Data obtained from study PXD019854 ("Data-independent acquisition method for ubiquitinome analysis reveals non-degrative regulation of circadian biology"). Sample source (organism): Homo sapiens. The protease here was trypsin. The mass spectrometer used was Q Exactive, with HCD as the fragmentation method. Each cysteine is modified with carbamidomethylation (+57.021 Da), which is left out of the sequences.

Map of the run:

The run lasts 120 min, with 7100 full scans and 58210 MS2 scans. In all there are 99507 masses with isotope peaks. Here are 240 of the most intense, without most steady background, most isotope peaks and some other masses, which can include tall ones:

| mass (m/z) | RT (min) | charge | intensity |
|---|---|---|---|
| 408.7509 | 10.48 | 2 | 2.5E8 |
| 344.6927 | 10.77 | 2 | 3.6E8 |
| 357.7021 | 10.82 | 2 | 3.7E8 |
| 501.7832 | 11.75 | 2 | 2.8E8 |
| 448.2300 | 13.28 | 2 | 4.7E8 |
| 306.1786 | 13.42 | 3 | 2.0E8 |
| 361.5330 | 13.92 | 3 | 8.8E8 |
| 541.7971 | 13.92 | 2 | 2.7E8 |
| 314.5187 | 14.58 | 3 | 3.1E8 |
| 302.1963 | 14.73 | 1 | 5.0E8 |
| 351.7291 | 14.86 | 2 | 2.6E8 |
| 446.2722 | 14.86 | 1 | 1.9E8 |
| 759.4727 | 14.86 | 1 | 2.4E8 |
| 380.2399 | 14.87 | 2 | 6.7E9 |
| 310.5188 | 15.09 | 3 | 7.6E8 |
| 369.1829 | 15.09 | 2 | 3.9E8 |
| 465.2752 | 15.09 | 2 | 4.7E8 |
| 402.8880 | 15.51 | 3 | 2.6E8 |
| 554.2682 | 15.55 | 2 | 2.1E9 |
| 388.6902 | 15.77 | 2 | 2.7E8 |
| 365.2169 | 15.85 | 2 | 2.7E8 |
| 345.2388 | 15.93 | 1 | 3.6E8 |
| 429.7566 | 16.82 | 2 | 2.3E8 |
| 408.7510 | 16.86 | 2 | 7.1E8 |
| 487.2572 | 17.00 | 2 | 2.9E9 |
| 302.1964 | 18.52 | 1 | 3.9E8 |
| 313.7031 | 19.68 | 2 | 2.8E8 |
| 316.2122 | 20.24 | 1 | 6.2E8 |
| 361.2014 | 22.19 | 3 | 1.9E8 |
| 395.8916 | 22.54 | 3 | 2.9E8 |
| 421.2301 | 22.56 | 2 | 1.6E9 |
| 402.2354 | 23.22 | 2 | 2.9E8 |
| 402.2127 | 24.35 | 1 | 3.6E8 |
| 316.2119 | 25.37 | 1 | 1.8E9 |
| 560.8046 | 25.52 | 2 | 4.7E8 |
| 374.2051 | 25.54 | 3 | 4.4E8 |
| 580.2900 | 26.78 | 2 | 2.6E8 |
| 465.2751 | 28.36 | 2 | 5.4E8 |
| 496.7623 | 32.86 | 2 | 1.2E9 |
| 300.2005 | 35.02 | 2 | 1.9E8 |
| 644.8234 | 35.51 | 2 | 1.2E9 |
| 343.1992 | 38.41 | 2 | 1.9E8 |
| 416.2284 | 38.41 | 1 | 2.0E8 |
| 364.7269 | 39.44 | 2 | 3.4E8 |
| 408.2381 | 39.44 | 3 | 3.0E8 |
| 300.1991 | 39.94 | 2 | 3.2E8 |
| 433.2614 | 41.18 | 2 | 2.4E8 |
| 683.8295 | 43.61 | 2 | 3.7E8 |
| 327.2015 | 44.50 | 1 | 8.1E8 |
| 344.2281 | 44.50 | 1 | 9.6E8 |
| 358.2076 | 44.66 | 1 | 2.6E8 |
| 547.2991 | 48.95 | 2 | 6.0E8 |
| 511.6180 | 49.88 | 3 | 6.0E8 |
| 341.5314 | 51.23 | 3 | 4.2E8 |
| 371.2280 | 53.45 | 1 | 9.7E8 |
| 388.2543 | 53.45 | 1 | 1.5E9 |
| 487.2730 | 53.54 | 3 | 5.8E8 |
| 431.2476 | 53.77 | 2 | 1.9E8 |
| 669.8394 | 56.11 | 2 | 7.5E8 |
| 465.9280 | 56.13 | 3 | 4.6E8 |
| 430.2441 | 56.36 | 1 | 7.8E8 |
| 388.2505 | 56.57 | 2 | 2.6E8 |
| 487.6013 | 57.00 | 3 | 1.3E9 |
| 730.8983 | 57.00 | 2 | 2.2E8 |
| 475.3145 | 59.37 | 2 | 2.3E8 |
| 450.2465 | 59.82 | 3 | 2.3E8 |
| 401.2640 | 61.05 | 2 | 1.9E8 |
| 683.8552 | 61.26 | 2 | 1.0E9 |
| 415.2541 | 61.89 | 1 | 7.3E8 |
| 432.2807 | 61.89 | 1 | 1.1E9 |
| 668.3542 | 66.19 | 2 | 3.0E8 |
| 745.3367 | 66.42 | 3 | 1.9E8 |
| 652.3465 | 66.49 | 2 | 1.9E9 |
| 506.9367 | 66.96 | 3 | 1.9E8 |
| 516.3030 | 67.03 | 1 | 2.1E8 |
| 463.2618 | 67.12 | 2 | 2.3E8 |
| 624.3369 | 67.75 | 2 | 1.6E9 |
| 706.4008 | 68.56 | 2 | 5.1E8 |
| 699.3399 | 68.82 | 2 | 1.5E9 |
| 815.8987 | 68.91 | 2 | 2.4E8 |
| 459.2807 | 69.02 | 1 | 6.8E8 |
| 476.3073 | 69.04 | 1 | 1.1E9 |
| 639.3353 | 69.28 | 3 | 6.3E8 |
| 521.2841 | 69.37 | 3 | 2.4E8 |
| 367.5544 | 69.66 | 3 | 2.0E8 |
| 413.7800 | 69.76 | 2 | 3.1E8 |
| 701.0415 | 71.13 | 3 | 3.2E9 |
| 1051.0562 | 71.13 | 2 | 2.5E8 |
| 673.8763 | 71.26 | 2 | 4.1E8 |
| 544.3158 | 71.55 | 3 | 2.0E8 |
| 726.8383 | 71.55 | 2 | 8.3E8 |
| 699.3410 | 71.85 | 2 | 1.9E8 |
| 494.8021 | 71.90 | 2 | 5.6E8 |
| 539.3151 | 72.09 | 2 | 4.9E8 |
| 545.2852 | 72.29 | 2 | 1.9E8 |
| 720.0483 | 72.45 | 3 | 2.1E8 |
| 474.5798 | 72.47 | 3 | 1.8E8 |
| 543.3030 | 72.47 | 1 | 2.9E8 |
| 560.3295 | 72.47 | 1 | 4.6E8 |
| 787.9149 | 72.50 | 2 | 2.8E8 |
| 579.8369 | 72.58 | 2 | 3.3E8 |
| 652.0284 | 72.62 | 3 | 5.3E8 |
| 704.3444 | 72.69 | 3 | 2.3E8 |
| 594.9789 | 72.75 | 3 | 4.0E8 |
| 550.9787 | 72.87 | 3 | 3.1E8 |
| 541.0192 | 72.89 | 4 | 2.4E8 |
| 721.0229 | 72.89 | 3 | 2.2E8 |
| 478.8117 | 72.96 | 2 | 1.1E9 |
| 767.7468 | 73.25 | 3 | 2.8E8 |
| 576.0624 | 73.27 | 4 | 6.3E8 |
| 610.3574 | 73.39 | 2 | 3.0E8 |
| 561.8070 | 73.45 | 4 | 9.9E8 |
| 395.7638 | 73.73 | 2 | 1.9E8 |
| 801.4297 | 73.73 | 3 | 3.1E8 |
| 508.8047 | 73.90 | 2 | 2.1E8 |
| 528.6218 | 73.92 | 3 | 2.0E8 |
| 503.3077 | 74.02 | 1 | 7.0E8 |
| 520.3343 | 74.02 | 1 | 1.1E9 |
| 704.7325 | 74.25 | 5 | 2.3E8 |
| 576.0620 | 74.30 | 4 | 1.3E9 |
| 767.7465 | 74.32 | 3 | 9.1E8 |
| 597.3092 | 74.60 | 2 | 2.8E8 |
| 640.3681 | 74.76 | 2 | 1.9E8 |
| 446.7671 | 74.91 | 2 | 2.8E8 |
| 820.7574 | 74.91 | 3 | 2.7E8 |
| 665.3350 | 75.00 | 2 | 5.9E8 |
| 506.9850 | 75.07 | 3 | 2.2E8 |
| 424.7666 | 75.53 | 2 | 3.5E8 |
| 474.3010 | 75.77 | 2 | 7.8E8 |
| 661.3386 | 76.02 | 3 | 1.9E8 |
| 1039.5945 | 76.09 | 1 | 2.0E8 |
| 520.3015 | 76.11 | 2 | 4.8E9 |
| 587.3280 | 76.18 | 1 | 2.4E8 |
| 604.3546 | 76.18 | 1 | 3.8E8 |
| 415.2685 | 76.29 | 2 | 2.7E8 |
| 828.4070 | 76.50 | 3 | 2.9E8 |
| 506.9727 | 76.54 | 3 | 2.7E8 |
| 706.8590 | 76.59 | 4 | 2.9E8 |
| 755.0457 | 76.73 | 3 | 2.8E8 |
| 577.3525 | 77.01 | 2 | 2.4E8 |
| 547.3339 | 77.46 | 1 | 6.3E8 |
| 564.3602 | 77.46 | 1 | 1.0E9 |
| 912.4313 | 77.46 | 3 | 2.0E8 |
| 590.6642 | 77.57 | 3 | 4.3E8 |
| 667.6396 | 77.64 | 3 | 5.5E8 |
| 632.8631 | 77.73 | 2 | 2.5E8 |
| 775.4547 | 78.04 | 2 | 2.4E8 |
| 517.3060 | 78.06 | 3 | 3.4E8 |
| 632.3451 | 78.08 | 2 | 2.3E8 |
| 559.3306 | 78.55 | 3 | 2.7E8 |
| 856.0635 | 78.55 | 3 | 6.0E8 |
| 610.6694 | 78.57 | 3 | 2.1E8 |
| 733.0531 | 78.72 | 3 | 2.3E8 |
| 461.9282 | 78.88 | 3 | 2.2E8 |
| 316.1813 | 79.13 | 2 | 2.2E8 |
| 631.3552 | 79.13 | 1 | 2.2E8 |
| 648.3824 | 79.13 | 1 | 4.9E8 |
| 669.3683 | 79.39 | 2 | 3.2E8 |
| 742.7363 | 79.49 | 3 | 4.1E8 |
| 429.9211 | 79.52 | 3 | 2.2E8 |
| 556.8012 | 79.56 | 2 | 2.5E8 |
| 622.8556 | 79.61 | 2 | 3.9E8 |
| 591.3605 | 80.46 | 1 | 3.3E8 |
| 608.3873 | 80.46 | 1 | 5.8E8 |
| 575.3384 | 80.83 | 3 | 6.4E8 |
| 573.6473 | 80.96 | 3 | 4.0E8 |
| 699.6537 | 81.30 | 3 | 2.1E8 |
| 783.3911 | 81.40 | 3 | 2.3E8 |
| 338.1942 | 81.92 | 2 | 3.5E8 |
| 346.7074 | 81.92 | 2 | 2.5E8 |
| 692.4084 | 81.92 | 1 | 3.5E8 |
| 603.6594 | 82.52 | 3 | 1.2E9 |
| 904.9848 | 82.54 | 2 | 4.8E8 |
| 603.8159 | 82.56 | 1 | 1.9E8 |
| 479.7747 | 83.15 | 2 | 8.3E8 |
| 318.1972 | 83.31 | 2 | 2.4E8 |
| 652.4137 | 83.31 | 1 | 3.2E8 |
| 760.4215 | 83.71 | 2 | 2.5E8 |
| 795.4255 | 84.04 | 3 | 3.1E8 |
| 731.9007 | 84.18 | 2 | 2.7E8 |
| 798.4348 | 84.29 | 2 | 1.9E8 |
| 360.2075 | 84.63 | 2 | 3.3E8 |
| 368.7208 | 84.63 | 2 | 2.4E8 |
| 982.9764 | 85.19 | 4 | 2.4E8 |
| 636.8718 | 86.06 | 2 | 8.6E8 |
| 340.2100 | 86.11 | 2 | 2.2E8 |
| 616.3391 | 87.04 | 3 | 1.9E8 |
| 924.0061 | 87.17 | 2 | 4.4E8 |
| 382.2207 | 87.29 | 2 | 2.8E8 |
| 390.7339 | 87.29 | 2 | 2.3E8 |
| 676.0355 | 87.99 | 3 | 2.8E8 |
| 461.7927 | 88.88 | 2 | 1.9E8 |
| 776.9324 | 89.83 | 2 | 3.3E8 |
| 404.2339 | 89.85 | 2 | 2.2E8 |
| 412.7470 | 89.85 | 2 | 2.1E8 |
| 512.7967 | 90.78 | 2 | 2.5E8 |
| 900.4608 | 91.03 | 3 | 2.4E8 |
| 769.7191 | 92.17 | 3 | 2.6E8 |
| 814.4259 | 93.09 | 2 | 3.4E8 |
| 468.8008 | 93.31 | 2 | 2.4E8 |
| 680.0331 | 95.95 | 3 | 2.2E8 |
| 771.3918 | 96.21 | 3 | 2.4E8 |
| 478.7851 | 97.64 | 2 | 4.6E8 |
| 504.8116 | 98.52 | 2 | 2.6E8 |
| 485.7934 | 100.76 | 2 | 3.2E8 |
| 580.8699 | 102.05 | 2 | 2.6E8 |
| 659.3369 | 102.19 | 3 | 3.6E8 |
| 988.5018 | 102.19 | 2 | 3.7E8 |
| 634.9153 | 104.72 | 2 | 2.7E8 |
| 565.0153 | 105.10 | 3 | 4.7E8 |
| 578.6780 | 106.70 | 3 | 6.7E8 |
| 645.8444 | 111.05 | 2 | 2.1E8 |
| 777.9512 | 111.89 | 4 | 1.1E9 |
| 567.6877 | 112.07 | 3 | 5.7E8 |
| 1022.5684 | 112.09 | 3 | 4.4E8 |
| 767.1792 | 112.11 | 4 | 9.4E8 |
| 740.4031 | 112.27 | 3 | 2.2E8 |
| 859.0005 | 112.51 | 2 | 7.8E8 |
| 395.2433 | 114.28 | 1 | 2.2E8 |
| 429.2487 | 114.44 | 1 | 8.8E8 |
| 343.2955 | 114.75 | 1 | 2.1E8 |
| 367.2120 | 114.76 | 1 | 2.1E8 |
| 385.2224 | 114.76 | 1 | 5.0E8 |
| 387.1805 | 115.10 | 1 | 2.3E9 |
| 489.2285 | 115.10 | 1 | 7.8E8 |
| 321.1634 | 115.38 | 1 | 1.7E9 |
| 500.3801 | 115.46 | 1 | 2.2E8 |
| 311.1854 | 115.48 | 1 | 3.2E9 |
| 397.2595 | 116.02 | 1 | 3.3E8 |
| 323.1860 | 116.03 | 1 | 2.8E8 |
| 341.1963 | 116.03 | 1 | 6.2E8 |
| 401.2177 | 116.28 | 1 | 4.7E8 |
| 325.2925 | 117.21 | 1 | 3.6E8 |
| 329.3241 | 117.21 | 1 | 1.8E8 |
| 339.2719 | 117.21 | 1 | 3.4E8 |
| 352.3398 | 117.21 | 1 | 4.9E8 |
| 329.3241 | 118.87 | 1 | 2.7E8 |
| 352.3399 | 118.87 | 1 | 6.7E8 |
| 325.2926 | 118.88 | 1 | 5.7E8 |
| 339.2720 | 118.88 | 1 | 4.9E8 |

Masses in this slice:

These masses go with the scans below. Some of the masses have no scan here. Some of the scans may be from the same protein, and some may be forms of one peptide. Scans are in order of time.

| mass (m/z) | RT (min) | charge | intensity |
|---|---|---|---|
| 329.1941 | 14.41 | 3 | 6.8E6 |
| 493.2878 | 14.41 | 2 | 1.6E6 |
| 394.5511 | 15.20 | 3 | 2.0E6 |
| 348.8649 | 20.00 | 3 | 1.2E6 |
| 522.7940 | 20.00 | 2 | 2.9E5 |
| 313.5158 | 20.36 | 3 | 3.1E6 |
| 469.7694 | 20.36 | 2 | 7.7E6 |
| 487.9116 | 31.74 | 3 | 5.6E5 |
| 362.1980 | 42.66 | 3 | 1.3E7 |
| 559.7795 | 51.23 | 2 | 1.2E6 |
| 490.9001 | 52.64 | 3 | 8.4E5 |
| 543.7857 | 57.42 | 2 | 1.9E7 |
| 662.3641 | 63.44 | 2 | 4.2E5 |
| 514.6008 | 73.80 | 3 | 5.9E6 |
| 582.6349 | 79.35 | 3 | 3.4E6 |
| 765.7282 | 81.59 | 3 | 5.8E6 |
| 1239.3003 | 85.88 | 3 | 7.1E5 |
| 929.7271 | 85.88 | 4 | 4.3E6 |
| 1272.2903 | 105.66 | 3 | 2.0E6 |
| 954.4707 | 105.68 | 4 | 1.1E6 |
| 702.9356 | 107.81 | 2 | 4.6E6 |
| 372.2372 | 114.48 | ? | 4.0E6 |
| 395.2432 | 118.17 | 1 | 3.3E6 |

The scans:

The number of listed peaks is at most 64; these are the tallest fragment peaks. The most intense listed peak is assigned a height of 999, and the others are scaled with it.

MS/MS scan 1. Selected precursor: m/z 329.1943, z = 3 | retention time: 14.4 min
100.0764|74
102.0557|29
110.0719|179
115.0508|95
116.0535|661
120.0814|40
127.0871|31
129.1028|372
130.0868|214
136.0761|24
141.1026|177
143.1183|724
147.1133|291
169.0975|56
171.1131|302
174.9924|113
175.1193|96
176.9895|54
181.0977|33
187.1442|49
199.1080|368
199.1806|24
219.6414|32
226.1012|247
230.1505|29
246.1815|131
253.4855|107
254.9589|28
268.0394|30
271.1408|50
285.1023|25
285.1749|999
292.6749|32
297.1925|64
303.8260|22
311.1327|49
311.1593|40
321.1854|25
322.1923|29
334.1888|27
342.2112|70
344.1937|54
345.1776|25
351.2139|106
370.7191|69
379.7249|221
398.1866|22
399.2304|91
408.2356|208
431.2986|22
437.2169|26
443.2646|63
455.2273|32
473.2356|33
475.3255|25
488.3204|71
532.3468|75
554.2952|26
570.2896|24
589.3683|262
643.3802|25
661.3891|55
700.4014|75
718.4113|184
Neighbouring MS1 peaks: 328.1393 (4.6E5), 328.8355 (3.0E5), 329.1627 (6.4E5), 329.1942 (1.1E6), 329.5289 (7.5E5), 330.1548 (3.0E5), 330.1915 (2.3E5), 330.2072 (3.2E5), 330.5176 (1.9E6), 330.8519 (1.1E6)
Rank 1: VAPETK[+114.0429]VK, confident, 99%
Protein: RING-type E3 ubiquitin-protein ligase PPIL2 (PPIL2, Q13356)
Annotated peaks: 147.11 (y1), 246.18 (y2), 488.32 (y3), 589.37 (y4), 718.41 (y5), 408.24 (y6++), 171.11 (b2), 129.10 (y1-H2O), 130.09 (y1-NH3), 700.40 (y5-H2O), 399.23 (y6-H2O++), 143.12 (a2), 443.26 (internal TK[+114.0429]V), 455.23 (internal ETK[+114.0429]-H2O), 473.24 (internal ETK[+114.0429]), 570.29 (internal PETK[+114.0429]), 102.06 (imm E)

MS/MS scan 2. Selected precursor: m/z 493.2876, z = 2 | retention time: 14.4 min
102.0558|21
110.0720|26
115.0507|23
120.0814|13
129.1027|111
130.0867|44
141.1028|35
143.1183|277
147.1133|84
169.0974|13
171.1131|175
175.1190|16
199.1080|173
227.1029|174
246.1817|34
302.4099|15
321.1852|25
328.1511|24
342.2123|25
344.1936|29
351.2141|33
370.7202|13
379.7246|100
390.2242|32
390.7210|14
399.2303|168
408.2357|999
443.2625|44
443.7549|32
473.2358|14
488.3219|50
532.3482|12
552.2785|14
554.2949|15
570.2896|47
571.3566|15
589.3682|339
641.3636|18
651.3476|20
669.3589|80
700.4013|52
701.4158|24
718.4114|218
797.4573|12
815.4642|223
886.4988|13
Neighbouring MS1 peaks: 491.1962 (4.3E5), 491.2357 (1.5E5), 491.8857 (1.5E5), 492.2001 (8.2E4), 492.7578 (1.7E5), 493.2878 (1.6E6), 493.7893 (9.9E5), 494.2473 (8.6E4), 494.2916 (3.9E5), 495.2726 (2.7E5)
The same neutral mass as scan 1, at another charge and at about the same time. The peaks in common include scan 1's b2, y1, y2, y3, y4, y5 and y6++.
Rank 1: VAPETK[+114.0429]VK, confident, 99%
Protein: RING-type E3 ubiquitin-protein ligase PPIL2 (PPIL2, Q13356)
Annotated peaks: 147.11 (y1), 246.18 (y2), 488.32 (y3), 589.37 (y4), 718.41 (y5), 815.46 (y6), 408.24 (y6++), 886.50 (y7), 443.75 (y7++), 171.11 (b2), 129.10 (y1-H2O), 130.09 (y1-NH3), 571.36 (y4-H2O), 700.40 (y5-H2O), 797.46 (y6-H2O), 399.23 (y6-H2O++), 143.12 (a2), 141.10 (internal AP-CO), 169.10 (internal AP), 199.11 (internal PE-CO), 227.10 (internal PE), 328.15 (internal PET), 342.21 (internal K[+114.0429]V), 344.19 (internal TK[+114.0429]), 443.26 (internal TK[+114.0429]V), 473.24 (internal ETK[+114.0429]), 570.29 (internal PETK[+114.0429]), 669.36 (internal PETK[+114.0429]V), 102.06 (imm E)

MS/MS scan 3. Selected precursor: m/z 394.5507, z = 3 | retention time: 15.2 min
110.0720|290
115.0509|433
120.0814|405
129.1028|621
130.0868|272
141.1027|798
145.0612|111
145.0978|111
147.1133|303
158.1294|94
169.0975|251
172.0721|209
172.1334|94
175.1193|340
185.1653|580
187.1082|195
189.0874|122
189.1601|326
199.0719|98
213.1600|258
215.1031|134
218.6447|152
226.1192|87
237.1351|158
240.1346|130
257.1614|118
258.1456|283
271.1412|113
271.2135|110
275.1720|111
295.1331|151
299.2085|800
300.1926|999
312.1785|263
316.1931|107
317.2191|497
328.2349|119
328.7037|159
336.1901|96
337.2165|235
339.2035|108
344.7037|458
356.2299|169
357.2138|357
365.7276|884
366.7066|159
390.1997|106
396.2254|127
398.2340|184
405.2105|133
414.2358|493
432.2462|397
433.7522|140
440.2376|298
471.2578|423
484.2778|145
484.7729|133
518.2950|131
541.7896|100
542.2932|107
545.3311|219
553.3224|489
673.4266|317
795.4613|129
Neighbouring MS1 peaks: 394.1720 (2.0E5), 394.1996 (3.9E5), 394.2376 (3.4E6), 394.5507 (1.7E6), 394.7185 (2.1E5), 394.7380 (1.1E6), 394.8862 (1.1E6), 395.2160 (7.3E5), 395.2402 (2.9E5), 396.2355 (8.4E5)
Rank 1: VDTAK[+114.0429]LQHR, confident, 99%
Protein: Iron-sulfur cluster co-chaperone protein HscB (HSCB, Q8IWL3)
Annotated peaks: 175.12 (y1), 312.18 (y2), 440.24 (y3), 553.32 (y4), 795.46 (y5), 398.23 (y5++), 433.75 (y6++), 484.28 (y7++), 541.79 (y8++), 215.10 (b2), 187.11 (a2), 110.07 (imm H), 542.29 (y8++ 13C)

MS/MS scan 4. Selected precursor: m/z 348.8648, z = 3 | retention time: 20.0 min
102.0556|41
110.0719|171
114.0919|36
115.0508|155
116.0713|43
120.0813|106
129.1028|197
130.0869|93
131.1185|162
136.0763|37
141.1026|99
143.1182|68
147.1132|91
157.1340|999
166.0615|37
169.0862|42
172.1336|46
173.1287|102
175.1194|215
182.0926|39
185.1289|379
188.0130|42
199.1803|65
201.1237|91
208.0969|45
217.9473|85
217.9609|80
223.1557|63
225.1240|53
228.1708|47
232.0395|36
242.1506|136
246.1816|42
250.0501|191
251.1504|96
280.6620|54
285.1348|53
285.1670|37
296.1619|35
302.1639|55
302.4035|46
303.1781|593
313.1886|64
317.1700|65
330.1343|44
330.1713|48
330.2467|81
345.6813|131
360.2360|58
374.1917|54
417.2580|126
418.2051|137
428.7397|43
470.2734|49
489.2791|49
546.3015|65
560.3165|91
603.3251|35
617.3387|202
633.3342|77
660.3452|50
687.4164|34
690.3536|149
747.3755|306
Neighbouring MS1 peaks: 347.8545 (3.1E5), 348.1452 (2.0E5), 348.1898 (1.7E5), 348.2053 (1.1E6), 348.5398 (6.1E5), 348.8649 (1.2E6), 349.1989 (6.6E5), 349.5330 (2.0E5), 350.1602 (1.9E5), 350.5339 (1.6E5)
Rank 1: LAISK[+114.0429]DQR, confident, 99%
Protein: Tripartite motif-containing protein 46 (TRIM46, Q7Z4K8)
Annotated peaks: 175.12 (y1), 303.18 (y2), 418.21 (y3), 660.35 (y4), 747.38 (y5), 374.19 (y5++), 185.13 (b2), 285.17 (y2-H2O), 157.13 (a2)

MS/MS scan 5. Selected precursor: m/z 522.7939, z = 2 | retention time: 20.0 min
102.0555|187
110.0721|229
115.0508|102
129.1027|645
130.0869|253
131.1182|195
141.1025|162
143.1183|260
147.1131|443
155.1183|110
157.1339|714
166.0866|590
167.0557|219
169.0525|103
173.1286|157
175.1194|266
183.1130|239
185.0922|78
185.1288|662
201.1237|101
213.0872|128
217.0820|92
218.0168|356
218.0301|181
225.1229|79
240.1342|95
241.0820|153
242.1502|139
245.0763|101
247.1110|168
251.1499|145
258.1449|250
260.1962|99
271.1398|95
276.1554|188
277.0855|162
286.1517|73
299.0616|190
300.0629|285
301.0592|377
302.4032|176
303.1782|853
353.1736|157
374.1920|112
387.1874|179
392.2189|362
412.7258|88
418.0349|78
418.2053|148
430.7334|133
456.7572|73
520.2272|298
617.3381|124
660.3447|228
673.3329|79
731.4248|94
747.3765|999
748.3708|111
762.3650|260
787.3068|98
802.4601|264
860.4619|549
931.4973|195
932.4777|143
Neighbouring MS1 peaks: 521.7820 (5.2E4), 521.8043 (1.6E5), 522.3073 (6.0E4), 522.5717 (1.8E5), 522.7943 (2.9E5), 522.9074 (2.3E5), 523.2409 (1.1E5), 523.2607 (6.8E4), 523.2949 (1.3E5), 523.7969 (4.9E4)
The same neutral mass as scan 4, in a different charge state and at about the same time. Shared peaks include that scan's b2, y1, y2, y3, y4, y5 and y5++.
Rank 1: LAISK[+114.0429]DQR, confident, 99%
Protein: Tripartite motif-containing protein 46 (TRIM46, Q7Z4K8)
Annotated peaks: 175.12 (y1), 303.18 (y2), 418.21 (y3), 660.34 (y4), 747.38 (y5), 374.19 (y5++), 860.46 (y6), 430.73 (y6++), 931.50 (y7), 185.13 (b2), 286.15 (y2-NH3), 157.13 (a2)

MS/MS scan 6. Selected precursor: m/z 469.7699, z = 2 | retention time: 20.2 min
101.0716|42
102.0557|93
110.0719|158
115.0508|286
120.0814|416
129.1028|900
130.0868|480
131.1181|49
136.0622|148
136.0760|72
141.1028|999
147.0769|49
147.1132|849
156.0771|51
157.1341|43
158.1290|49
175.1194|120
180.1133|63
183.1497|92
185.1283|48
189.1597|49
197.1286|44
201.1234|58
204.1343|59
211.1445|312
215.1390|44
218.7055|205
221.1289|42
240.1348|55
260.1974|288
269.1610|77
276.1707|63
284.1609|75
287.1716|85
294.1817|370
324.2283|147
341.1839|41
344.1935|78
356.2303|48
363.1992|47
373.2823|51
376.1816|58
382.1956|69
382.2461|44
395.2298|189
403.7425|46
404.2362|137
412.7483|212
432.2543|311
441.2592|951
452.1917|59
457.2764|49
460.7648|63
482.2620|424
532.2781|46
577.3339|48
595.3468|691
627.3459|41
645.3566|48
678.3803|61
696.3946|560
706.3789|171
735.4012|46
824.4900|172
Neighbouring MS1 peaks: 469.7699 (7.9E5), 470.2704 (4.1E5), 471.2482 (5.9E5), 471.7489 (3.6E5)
Rank 1: K[+114.0429]TLSTFK, confident, 99%
Protein: Transmembrane protein 35B (TMEM35B, Q8NCS4)
Annotated peaks: 147.11 (y1), 294.18 (y2), 395.23 (y3), 482.26 (y4), 595.35 (y5), 696.39 (y6), 344.19 (b2), 457.28 (b3), 645.36 (b5), 129.10 (y1-H2O), 130.09 (y1-NH3), 276.17 (y2-H2O), 577.33 (y5-H2O), 678.38 (y6-H2O), 627.35 (b5-H2O), 460.76 (precursor-H2O++), 120.08 (imm F)

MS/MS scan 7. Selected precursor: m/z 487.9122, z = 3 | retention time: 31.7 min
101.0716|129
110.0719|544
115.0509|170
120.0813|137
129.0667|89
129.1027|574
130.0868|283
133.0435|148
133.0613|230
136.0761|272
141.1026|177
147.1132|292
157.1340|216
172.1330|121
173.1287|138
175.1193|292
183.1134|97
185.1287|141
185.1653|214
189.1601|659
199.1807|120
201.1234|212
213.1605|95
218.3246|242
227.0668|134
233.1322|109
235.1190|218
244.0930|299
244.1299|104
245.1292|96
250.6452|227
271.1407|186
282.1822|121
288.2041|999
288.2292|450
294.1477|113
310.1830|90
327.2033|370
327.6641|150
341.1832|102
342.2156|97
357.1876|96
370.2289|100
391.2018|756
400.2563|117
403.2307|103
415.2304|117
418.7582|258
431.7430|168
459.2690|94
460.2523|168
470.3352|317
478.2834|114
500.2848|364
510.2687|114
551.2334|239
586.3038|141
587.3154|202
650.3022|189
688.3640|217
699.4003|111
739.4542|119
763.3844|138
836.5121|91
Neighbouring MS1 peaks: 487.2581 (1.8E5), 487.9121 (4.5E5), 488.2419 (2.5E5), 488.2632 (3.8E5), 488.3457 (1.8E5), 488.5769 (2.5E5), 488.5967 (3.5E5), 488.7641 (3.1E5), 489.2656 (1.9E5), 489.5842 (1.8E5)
Rank 1: DQNK[+114.0429]VLVCPM[+15.9949]K, confident, 99%
Protein: Retinoblastoma-binding protein 5 (RBBP5, Q15291)
Annotated peaks: 147.11 (y1), 294.15 (y2), 391.20 (y3), 551.23 (y4), 650.30 (y5), 763.38 (y6), 244.09 (b2), 129.10 (y1-H2O), 130.09 (y1-NH3), 327.20 (y3-CH4SO), 586.30 (y5-CH4SO), 227.07 (b2-NH3), 101.07 (imm Q), 133.04 (imm C(cam))

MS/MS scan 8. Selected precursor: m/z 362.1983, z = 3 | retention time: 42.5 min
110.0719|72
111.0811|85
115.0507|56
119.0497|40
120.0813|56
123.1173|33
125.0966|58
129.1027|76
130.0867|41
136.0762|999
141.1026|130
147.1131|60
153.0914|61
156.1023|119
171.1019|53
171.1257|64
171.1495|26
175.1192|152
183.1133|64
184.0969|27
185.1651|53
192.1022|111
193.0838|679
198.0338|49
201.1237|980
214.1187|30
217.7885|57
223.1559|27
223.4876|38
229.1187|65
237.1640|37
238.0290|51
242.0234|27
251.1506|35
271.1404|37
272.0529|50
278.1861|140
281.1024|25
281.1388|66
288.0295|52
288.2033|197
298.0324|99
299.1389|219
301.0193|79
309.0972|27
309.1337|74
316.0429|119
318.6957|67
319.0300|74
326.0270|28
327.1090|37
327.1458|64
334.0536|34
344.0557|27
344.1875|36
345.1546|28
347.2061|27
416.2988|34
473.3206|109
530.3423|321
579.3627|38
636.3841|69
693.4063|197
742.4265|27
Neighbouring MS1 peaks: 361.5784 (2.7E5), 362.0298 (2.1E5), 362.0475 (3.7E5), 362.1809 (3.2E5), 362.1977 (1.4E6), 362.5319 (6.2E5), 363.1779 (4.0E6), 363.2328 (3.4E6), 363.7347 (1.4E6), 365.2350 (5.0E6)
Rank 1: DIYYK[+114.0429]IR, leaning, 80%
Protein: Protein YIPF4 (YIPF4, Q9BSR8), if the peptide is right
Annotated peaks: 175.12 (y1), 288.20 (y2), 530.34 (y3), 693.41 (y4), 347.21 (y4++), 229.12 (b2), 201.12 (a2), 136.08 (imm Y)

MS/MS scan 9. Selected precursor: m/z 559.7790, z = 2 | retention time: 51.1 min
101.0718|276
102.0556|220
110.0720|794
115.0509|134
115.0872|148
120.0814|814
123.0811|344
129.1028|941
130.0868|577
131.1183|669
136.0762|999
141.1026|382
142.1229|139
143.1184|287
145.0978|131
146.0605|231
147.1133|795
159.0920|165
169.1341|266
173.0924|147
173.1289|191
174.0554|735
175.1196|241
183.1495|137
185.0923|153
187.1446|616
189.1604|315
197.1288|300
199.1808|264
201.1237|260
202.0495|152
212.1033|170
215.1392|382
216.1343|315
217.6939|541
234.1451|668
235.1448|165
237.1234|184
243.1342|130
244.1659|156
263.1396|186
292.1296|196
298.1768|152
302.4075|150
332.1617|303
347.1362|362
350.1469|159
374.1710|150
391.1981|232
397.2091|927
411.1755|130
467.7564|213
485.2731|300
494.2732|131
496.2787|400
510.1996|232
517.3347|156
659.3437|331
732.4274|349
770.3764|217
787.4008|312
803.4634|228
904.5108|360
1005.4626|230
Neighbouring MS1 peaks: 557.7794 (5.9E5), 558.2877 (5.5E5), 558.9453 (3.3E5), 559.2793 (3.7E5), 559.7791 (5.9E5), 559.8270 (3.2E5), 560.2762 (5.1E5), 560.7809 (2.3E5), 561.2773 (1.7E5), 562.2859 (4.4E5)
Rank 1: IW[+31.9898]QYVYSK, fairly confident, 90%
Protein: Alpha-centractin (ACTR1A, P61163) (or a close relative)
Annotated peaks: 147.11 (y1), 234.15 (y2), 397.21 (y3), 496.28 (y4), 659.34 (y5), 787.40 (y6), 1005.46 (y7), 332.16 (b2), 129.10 (y1-H2O), 130.09 (y1-NH3), 216.13 (y2-H2O), 770.38 (y6-NH3), 391.20 (internal QYV), 510.20 (internal W[+31.9898]QY), 101.07 (imm Q), 136.08 (imm Y), 159.09 (imm W)

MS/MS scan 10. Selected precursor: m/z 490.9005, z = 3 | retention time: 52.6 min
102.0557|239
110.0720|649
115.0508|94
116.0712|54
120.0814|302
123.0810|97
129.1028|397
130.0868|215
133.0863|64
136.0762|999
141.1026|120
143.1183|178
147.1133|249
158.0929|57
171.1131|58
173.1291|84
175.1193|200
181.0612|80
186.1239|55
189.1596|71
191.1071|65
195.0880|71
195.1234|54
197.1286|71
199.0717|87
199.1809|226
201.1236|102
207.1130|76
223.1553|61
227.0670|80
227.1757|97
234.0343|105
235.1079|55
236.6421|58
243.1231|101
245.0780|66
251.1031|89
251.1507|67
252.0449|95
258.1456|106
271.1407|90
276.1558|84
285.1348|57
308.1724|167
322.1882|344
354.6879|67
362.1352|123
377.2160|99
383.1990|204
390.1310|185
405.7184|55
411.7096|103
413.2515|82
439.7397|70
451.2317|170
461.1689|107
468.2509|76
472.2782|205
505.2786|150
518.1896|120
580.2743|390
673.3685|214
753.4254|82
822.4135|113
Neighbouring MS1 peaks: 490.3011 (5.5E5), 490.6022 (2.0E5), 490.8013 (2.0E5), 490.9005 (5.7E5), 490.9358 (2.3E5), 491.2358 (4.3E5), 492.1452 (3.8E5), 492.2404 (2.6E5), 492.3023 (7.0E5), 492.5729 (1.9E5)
Rank 1: EDYAGLK[+114.0429]EEFR, confident, 99%
Protein: Glutathione S-transferase omega-1 (GSTO1, P78417)
Annotated peaks: 175.12 (y1), 322.19 (y2), 451.23 (y3), 580.27 (y4), 822.41 (y5), 411.71 (y5++), 468.25 (y6++), 245.08 (b2), 158.09 (y1-NH3), 227.07 (b2-H2O), 390.13 (b3-H2O), 461.17 (b4-H2O), 518.19 (b5-H2O), 102.06 (a1), 413.25 (internal GLK[+114.0429]), 120.08 (imm F), 136.08 (imm Y)

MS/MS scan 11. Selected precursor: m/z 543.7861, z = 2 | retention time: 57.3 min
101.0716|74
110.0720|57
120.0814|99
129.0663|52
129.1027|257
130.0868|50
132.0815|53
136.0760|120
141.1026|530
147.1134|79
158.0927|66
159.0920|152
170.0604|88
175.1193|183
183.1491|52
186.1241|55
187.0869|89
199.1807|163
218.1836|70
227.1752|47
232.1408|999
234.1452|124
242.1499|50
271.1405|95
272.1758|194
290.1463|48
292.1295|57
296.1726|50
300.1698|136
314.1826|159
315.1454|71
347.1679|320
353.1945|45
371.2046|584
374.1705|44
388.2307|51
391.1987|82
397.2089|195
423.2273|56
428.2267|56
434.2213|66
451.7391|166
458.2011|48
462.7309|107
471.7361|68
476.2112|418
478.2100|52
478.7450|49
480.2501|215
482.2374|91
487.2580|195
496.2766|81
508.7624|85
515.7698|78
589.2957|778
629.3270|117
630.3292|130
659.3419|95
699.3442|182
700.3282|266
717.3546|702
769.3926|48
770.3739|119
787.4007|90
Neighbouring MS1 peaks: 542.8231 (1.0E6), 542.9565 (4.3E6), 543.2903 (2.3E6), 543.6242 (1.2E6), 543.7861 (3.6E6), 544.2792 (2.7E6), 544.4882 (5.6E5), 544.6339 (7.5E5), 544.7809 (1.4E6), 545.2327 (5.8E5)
Compared with scan 9, this peptide measures about 31.99 Da lighter. Shared peaks include scan 9's y1, y2, y3, y4, y5 and y6. Moved by the same mass: that scan's b2 to 300.17.
Rank 1: IWQYVYSK, confident, 99%
Protein: Alpha-centractin (ACTR1A, P61163) (or a close relative)
Annotated peaks: 147.11 (y1), 234.15 (y2), 397.21 (y3), 496.28 (y4), 659.34 (y5), 787.40 (y6), 300.17 (b2), 428.23 (b3), 129.10 (y1-H2O), 130.09 (y1-NH3), 769.39 (y6-H2O), 770.37 (y6-NH3), 272.18 (a2), 101.07 (imm Q), 136.08 (imm Y), 159.09 (imm W)

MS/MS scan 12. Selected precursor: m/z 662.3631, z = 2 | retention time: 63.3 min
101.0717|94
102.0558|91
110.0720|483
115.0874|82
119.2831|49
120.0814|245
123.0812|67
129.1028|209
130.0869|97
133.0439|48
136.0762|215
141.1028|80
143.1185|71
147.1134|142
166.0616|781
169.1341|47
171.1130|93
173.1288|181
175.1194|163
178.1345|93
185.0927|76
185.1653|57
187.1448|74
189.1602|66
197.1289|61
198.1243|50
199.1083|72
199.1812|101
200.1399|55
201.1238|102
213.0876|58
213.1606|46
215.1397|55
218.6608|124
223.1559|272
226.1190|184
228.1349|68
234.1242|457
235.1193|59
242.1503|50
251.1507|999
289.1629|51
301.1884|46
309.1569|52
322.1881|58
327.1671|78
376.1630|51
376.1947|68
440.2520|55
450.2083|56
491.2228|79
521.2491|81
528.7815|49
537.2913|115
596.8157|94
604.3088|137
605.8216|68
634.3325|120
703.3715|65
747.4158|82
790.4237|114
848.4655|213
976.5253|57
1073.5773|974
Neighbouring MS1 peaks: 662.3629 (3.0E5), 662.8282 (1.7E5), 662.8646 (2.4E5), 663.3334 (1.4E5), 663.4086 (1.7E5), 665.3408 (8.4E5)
Rank 1: IHPQTIIAGW[+31.9898]R, fairly confident, 90%
Protein: T-complex protein 1 subunit beta (CCT2, P78371)
Annotated peaks: 175.12 (y1), 450.21 (y3), 521.25 (y4), 634.33 (y5), 747.42 (y6), 848.47 (y7), 976.53 (y8), 1073.58 (y9), 537.29 (y9++), 605.82 (y10++), 251.15 (b2), 289.16 (b5++), 376.16 (y2-NH3), 309.16 (y5-NH3++), 528.78 (y9-NH3++), 596.82 (y10-H2O++), 223.16 (a2), 187.14 (internal TI-CO), 197.13 (internal TI-H2O), 198.12 (internal PQ-CO), 215.14 (internal TI), 226.12 (internal PQ), 235.12 (internal HP), 242.15 (internal IAG), 327.17 (internal PQT), 440.25 (internal PQTI), 101.07 (imm Q), 110.07 (imm H)

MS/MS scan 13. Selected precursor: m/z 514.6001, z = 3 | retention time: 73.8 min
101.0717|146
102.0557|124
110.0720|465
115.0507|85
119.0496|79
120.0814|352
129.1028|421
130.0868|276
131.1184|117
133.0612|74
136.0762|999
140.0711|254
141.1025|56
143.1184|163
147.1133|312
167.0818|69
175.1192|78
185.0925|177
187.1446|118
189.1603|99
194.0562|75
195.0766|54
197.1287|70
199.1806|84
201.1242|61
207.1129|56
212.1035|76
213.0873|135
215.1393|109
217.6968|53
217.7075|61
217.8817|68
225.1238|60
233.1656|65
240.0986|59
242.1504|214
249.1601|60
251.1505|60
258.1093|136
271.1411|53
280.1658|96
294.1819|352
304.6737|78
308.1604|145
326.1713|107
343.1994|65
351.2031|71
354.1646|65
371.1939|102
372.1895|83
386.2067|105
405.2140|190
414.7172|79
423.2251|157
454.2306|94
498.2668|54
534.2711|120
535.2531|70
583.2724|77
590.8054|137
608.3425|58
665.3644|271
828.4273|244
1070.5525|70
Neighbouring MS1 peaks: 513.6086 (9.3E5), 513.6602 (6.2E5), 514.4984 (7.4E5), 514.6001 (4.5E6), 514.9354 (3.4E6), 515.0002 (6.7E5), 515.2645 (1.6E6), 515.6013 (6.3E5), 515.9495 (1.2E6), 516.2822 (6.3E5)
Rank 1: ETLQELYK[+114.0429]EFK, confident, 99%
Protein: RING-type E3 ubiquitin-protein ligase PPIL2 (PPIL2, Q13356)
Annotated peaks: 147.11 (y1), 294.18 (y2), 423.23 (y3), 665.36 (y4), 828.43 (y5), 414.72 (y5++), 1070.55 (y7), 129.10 (y1-H2O), 130.09 (y1-NH3), 405.21 (y3-H2O), 590.81 (y8-H2O++), 213.09 (b2-H2O), 326.17 (b3-H2O), 454.23 (b4-H2O), 583.27 (b5-H2O), 102.06 (a1), 187.14 (internal TL-CO), 197.13 (internal TL-H2O), 215.14 (internal TL), 240.10 (internal QE-H2O), 242.15 (internal LQ), 258.11 (internal QE), 343.20 (internal TLQ), 371.19 (internal LQE), 372.19 (internal K[+114.0429]E), 535.25 (internal YK[+114.0429]E), 101.07 (imm Q), 120.08 (imm F), 136.08 (imm Y)

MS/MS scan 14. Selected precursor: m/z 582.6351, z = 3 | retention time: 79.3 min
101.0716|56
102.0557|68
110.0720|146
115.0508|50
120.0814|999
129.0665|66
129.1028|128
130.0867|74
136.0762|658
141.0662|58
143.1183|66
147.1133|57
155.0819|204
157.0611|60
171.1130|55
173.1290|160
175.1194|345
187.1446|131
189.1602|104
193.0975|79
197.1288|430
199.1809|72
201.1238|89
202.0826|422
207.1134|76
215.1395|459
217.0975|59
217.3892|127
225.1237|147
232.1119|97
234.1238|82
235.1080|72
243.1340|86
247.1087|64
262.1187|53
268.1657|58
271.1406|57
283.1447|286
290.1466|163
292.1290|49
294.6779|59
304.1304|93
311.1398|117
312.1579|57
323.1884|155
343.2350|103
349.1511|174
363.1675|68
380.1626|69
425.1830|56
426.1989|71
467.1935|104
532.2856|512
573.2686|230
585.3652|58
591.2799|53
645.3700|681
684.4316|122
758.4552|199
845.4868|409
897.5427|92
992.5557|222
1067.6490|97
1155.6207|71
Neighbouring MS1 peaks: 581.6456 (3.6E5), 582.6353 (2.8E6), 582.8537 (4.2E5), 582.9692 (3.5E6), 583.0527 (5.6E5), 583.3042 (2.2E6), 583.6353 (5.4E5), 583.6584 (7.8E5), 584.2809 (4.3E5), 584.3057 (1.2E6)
Rank 1: ELSNFYFSIIK[+114.0429]DR, confident, 99%
Protein: Isoleucine--tRNA ligase, mitochondrial (IARS2, Q9NSE4)
Annotated peaks: 175.12 (y1), 290.15 (y2), 532.29 (y3), 645.37 (y4), 323.19 (y4++), 758.46 (y5), 845.49 (y6), 992.56 (y7), 1155.62 (y8), 243.13 (b2), 591.28 (b5), 225.12 (b2-H2O), 312.16 (b3-H2O), 426.20 (b4-H2O), 573.27 (b5-H2O), 102.06 (a1), 215.14 (a2), 173.13 (internal LS-CO), 201.12 (internal LS), 202.08 (internal SN), 207.11 (internal FS-CO), 217.10 (internal FS-H2O), 234.12 (internal NF-CO), 235.11 (internal FS), 262.12 (internal NF), 283.14 (internal FY-CO), 311.14 (internal FY), 349.15 (internal SNF), 425.18 (internal NFY), 120.08 (imm F), 136.08 (imm Y)

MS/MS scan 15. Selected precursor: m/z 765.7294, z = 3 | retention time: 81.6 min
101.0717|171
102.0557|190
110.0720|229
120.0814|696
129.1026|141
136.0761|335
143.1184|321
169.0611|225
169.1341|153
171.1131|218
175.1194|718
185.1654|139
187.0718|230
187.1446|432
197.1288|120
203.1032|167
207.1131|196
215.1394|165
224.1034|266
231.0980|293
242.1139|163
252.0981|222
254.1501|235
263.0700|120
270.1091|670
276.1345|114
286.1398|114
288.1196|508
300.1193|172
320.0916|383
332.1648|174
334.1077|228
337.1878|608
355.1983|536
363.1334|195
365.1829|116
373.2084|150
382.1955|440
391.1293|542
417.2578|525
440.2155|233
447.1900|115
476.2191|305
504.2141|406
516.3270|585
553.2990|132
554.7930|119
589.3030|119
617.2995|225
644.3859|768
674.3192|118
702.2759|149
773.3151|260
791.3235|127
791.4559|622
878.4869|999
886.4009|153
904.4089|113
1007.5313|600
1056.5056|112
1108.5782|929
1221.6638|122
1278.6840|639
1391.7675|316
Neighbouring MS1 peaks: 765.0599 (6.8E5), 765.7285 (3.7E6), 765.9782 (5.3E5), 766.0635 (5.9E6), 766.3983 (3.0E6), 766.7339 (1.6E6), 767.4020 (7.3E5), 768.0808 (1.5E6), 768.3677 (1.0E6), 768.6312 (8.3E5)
Rank 1: EGTIGDM[+15.9949]AILGITESFQVK[+114.0429]R, confident, 99%
Protein: T-complex protein 1 subunit beta (CCT2, P78371)
Annotated peaks: 175.12 (y1), 417.26 (y2), 516.33 (y3), 644.39 (y4), 791.46 (y5), 878.49 (y6), 1007.53 (y7), 1108.58 (y8), 554.79 (y8++), 1221.66 (y9), 1278.68 (y10), 1391.77 (y11), 187.07 (b2), 288.12 (b3), 791.32 (b8), 904.41 (b9), 169.06 (b2-H2O), 270.11 (b3-H2O), 440.22 (b5-H2O), 702.28 (b7-H2O), 773.32 (b8-H2O), 886.40 (b9-H2O), 1056.51 (b11-H2O), 102.06 (a1), 143.12 (internal IG-CO), 171.11 (internal IG), 187.14 (internal TI-CO), 197.13 (internal TI-H2O), 203.10 (internal TE-CO), 215.14 (internal TI), 231.10 (internal TE), 263.07 (internal DM[+15.9949]), 276.13 (internal FQ), 286.14 (internal IGD), 320.09 (internal GDM[+15.9949]), 332.16 (internal M[+15.9949]AI), 334.11 (internal DM[+15.9949]A), 391.13 (internal GDM[+15.9949]A), 447.19 (internal DM[+15.9949]AI), 101.07 (imm Q), 120.08 (imm F)

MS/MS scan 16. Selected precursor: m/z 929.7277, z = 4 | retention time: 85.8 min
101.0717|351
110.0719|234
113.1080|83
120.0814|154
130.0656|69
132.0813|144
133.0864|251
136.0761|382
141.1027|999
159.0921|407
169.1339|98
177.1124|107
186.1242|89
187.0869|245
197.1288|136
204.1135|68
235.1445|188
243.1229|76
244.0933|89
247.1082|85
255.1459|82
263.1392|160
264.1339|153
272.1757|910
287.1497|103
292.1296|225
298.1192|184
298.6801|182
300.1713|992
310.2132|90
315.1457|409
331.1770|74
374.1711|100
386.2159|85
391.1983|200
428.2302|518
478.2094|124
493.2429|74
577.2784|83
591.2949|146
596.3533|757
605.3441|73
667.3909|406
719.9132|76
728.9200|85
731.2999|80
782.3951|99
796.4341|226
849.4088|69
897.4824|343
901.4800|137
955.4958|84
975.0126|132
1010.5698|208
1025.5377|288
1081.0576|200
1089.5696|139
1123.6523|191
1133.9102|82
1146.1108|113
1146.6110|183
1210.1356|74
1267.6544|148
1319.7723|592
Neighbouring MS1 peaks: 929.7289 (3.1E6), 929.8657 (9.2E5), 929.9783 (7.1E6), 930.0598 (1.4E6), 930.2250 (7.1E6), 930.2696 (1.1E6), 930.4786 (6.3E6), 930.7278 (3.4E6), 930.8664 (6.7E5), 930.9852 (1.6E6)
Rank 1: IWQYVYSK[+114.0429]DQLQTFSEEHPVLLTEAPLNPR, confident, 99%
Protein: Alpha-centractin (ACTR1A, P61163)
Annotated peaks: 272.18 (y2), 386.22 (y3), 596.35 (y5), 298.68 (y5++), 667.39 (y6), 796.43 (y7), 897.48 (y8), 1010.57 (y9), 1123.65 (y10), 1319.77 (y12), 728.92 (y13++), 901.48 (y16++), 975.01 (y17++), 1025.54 (y18++), 1089.57 (y19++), 1146.11 (y20++), 1210.14 (y21++), 1267.65 (y22++), 300.17 (b2), 428.23 (b3), 591.29 (b4), 255.15 (y2-NH3), 719.91 (y13-H2O++), 1081.06 (y19-NH3++), 169.13 (internal PV-CO), 197.13 (internal PV), 235.14 (internal YV-CO), 244.09 (internal DQ), 263.14 (internal YV), 264.13 (internal QY-CO), 287.15 (internal WQ-CO), 292.13 (internal QY), 310.21 (internal PVL), 315.15 (internal WQ), 391.20 (internal QYV), 478.21 (internal WQY), 493.24 (internal YSK[+114.0429]), 577.28 (internal WQYV), 101.07 (imm Q), 110.07 (imm H), 120.08 (imm F), 136.08 (imm Y), 159.09 (imm W), 1146.61 (y20++ 13C)

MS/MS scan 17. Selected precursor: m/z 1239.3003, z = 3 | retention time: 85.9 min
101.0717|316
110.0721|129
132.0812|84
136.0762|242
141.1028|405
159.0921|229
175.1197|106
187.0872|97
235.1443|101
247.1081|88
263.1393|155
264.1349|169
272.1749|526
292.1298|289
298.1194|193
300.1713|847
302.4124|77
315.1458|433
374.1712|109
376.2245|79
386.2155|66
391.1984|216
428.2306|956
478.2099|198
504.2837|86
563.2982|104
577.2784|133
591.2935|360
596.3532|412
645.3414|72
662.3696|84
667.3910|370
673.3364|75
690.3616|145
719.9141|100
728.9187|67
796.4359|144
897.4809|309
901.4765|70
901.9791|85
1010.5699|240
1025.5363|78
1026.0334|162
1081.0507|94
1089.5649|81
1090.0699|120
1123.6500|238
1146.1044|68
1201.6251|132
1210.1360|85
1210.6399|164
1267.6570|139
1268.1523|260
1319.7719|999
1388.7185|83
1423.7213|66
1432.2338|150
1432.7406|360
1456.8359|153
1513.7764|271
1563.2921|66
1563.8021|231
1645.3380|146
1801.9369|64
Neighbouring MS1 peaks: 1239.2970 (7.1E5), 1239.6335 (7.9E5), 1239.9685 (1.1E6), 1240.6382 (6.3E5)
The same neutral mass as scan 16, at another charge and at about the same time. The peaks in common include scan 16's y12, y13++, y16++, y18++, y19++, y20++, y21++ and y22++.
Rank 1: IWQYVYSK[+114.0429]DQLQTFSEEHPVLLTEAPLNPR, confident, 99%
Protein: Alpha-centractin (ACTR1A, P61163)
Annotated peaks: 175.12 (y1), 272.17 (y2), 386.22 (y3), 596.35 (y5), 667.39 (y6), 796.44 (y7), 897.48 (y8), 1010.57 (y9), 1123.65 (y10), 1319.77 (y12), 1456.84 (y13), 728.92 (y13++), 1801.94 (y16), 901.48 (y16++), 1025.54 (y18++), 1089.56 (y19++), 1146.10 (y20++), 1210.14 (y21++), 1267.66 (y22++), 1388.72 (y23++), 1432.23 (y24++), 1513.78 (y25++), 1563.29 (y26++), 300.17 (b2), 428.23 (b3), 591.29 (b4), 690.36 (b5), 719.91 (y13-H2O++), 1081.05 (y19-NH3++), 1201.63 (y21-NH3++), 1423.72 (y24-NH3++), 673.34 (b5-NH3), 563.30 (a4), 662.37 (a5), 235.14 (internal YV-CO), 263.14 (internal YV), 264.13 (internal QY-CO), 292.13 (internal QY), 315.15 (internal WQ), 391.20 (internal QYV), 478.21 (internal WQY), 577.28 (internal WQYV), 101.07 (imm Q), 110.07 (imm H), 136.08 (imm Y), 159.09 (imm W), 901.98 (y16++ 13C), 1026.03 (y18++ 13C), 1090.07 (y19++ 13C), 1210.64 (y21++ 13C), 1268.15 (y22++ 13C), 1432.74 (y24++ 13C), 1563.80 (y26++ 13C)

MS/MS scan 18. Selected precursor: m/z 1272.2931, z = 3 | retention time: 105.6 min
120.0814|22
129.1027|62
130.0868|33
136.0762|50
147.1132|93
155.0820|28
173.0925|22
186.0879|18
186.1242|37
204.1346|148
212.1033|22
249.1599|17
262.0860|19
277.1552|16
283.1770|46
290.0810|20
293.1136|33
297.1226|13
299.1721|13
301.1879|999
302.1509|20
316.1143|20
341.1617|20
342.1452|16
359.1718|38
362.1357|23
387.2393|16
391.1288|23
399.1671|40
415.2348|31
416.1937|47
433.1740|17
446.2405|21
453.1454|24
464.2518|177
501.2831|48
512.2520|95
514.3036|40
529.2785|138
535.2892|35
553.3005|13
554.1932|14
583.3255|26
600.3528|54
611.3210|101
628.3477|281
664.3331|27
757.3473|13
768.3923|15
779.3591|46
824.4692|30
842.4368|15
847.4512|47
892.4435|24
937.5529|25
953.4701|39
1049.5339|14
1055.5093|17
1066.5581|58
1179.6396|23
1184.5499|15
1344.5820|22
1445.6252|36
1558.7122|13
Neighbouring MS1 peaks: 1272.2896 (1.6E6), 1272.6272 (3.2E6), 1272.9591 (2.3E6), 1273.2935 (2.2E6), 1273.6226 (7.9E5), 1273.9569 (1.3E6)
Rank 1: NPFGLVPVLENSQGQLIYESAITCEYLDEAYPGK, confident, 99%
Protein: Glutathione S-transferase omega-1 (GSTO1, P78417)
Annotated peaks: 147.11 (y1), 204.13 (y2), 301.19 (y3), 464.25 (y4), 535.29 (y5), 664.33 (y6), 779.36 (y7), 892.44 (y8), 1055.51 (y9), 1184.55 (y10), 1344.58 (y11), 1445.63 (y12), 1558.71 (y13), 212.10 (b2), 359.17 (b3), 416.19 (b4), 529.28 (b5), 628.35 (b6), 824.47 (b8), 937.55 (b9), 129.10 (y1-H2O), 130.09 (y1-NH3), 186.12 (y2-H2O), 283.18 (y3-H2O), 446.24 (y4-H2O), 341.16 (b3-H2O), 342.15 (b3-NH3), 399.17 (b4-NH3), 512.25 (b5-NH3), 611.32 (b6-NH3), 501.28 (a5), 600.35 (a6), 155.08 (internal PG), 186.09 (internal QG), 249.16 (internal IY-CO), 262.09 (internal TC), 277.16 (internal IY), 290.08 (internal CE), 293.11 (internal YE), 299.17 (internal GQL), 302.15 (internal PFG), 316.11 (internal DEA), 391.13 (internal TCE), 415.23 (internal PFGL), 453.15 (internal CEY), 514.30 (internal PFGLV), 553.30 (internal PVLEN), 554.19 (internal TCEY), 120.08 (imm F), 136.08 (imm Y)

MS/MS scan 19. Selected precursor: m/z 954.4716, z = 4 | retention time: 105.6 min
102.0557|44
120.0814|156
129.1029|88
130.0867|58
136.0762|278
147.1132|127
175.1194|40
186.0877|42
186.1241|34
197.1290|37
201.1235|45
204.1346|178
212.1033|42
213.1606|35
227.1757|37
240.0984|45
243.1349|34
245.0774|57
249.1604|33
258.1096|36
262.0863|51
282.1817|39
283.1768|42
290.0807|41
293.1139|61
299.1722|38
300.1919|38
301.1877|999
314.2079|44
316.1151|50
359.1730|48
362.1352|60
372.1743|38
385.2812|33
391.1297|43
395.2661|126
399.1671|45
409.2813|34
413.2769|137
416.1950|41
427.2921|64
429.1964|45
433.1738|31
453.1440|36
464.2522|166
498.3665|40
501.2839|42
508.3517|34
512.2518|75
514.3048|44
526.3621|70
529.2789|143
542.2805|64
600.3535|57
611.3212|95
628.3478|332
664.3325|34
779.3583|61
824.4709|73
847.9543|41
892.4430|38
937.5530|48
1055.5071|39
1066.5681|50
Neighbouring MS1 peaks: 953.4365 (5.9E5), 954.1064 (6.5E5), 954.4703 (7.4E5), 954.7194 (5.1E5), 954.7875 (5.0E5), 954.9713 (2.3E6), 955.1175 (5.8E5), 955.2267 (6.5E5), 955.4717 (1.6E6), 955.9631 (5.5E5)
Same neutral mass as scan 18, at another charge and at about the same time. Shared peaks include scan 18's y1, y2, y3, y4, y6, y7, y8 and y9.
Rank 1: NPFGLVPVLENSQGQLIYESAITCEYLDEAYPGK, fairly confident, 90%
Protein: Glutathione S-transferase omega-1 (GSTO1, P78417)
Annotated peaks: 147.11 (y1), 204.13 (y2), 301.19 (y3), 464.25 (y4), 664.33 (y6), 779.36 (y7), 892.44 (y8), 1055.51 (y9), 212.10 (b2), 359.17 (b3), 416.20 (b4), 529.28 (b5), 628.35 (b6), 824.47 (b8), 937.55 (b9), 129.10 (y1-H2O), 130.09 (y1-NH3), 186.12 (y2-H2O), 283.18 (y3-H2O), 399.17 (b4-NH3), 512.25 (b5-NH3), 611.32 (b6-NH3), 501.28 (a5), 600.35 (a6), 186.09 (internal QG), 197.13 (internal VP), 213.16 (internal LV), 227.18 (internal LI), 243.13 (internal LE), 245.08 (internal DE), 262.09 (internal TC), 290.08 (internal CE), 293.11 (internal YE), 299.17 (internal GQL), 316.12 (internal DEA), 391.13 (internal TCE), 409.28 (internal LVPV), 429.20 (internal LDEA), 453.14 (internal CEY), 514.30 (internal PFGLV), 102.06 (imm E), 120.08 (imm F), 136.08 (imm Y)

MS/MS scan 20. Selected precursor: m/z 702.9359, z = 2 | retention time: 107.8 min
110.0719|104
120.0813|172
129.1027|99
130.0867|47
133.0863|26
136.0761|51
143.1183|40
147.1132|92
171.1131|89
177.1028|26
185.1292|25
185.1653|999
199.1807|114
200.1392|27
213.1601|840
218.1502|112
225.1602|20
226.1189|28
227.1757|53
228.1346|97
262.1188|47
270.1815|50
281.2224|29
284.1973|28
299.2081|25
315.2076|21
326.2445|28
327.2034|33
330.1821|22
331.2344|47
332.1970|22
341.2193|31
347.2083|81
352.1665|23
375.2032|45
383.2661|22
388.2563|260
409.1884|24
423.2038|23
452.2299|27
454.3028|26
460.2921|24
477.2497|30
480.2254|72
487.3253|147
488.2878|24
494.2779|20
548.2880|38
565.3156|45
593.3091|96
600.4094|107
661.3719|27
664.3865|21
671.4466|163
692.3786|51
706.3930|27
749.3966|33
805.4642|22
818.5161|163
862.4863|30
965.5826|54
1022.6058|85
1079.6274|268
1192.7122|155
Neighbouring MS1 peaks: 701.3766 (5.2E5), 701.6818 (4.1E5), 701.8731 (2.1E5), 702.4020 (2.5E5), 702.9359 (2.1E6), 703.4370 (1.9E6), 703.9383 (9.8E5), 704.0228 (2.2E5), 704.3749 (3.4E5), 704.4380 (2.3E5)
Rank 1: VLLGGFFALVGLAK, confident, 99%
Protein: Transmembrane protein 35B (TMEM35B, Q8NCS4)
Annotated peaks: 147.11 (y1), 218.15 (y2), 331.23 (y3), 388.26 (y4), 487.33 (y5), 600.41 (y6), 671.45 (y7), 818.52 (y8), 965.58 (y9), 1022.61 (y10), 1079.63 (y11), 1192.71 (y12), 213.16 (b2), 326.24 (b3), 383.27 (b4), 805.46 (b8), 129.10 (y1-H2O), 130.09 (y1-NH3), 200.14 (y2-H2O), 185.17 (a2), 143.12 (internal LG-CO), 171.11 (internal LG), 185.13 (internal AL), 199.18 (internal LL-CO), 227.18 (internal LL), 228.13 (internal LGG), 262.12 (internal GGF), 270.18 (internal LVG), 284.20 (internal LLG), 332.20 (internal FAL), 341.22 (internal LLGG), 352.17 (internal GFF), 375.20 (internal LGGF), 409.19 (internal GGFF), 423.20 (internal GFFA), 120.08 (imm F)

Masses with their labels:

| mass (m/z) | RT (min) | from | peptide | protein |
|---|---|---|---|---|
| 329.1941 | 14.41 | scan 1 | VAPETK[+114.0429]VK | PPIL2 |
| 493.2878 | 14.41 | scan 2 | VAPETK[+114.0429]VK | PPIL2 |
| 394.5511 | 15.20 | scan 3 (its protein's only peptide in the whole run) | VDTAK[+114.0429]LQHR | HSCB (rests on one peptide) |
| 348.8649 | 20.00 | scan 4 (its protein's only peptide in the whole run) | LAISK[+114.0429]DQR | TRIM46 (rests on one peptide) |
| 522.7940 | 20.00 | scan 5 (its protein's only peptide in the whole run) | LAISK[+114.0429]DQR | TRIM46 (rests on one peptide) |
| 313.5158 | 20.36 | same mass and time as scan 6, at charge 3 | K[+114.0429]TLSTFK | TMEM35B |
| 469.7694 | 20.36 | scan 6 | K[+114.0429]TLSTFK | TMEM35B |
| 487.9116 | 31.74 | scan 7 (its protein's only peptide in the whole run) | DQNK[+114.0429]VLVCPM[+15.9949]K | RBBP5 (rests on one peptide) |
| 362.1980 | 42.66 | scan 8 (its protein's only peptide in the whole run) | DIYYK[+114.0429]IR (uncertain) | YIPF4, if the peptide is right (rests on one peptide) |
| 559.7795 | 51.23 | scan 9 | IW[+31.9898]QYVYSK | ACTR1A (or a close relative) |
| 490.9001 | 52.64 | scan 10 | EDYAGLK[+114.0429]EEFR | GSTO1 |
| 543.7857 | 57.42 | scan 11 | IWQYVYSK | ACTR1A (or a close relative) |
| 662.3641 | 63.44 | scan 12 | IHPQTIIAGW[+31.9898]R | CCT2 |
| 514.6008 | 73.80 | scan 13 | ETLQELYK[+114.0429]EFK | PPIL2 |
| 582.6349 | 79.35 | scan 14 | ELSNFYFSIIK[+114.0429]DR | IARS2 |
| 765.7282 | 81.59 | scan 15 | EGTIGDM[+15.9949]AILGITESFQVK[+114.0429]R | CCT2 |
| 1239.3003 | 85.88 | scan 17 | IWQYVYSK[+114.0429]DQLQTFSEEHPVLLTEAPLNPR | ACTR1A |
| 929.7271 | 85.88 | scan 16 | IWQYVYSK[+114.0429]DQLQTFSEEHPVLLTEAPLNPR | ACTR1A |
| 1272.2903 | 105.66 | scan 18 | NPFGLVPVLENSQGQLIYESAITCEYLDEAYPGK | GSTO1 |
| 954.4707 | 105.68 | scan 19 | NPFGLVPVLENSQGQLIYESAITCEYLDEAYPGK | GSTO1 |
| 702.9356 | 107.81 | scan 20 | VLLGGFFALVGLAK | TMEM35B |
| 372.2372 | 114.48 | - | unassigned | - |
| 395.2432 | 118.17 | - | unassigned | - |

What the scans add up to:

- Scans 1, 2 and 13: 2 peptides of RING-type E3 ubiquitin-protein ligase PPIL2 (PPIL2, Q13356). These scans cover residues 206-216 and 455-462 of its 520 residues.
- Scans 6 and 20: 2 peptides of Transmembrane protein 35B (TMEM35B, Q8NCS4). These scans cover residues 10-23 and 144-150 of its 154 residues.
- Scans 9, 11, 16 and 17: 2 peptides of Alpha-centractin (ACTR1A, P61163). These scans cover residues 89-118 of its 376 residues. 1 of the peptides could also come from a close relative.
- Scans 10, 18 and 19: 2 peptides of Glutathione S-transferase omega-1 (GSTO1, P78417). These scans cover residues 67-100 and 137-147 of its 241 residues.
- Scans 12 and 15: 2 peptides of T-complex protein 1 subunit beta (CCT2, P78371). These scans cover residues 121-131 and 482-501 of its 535 residues.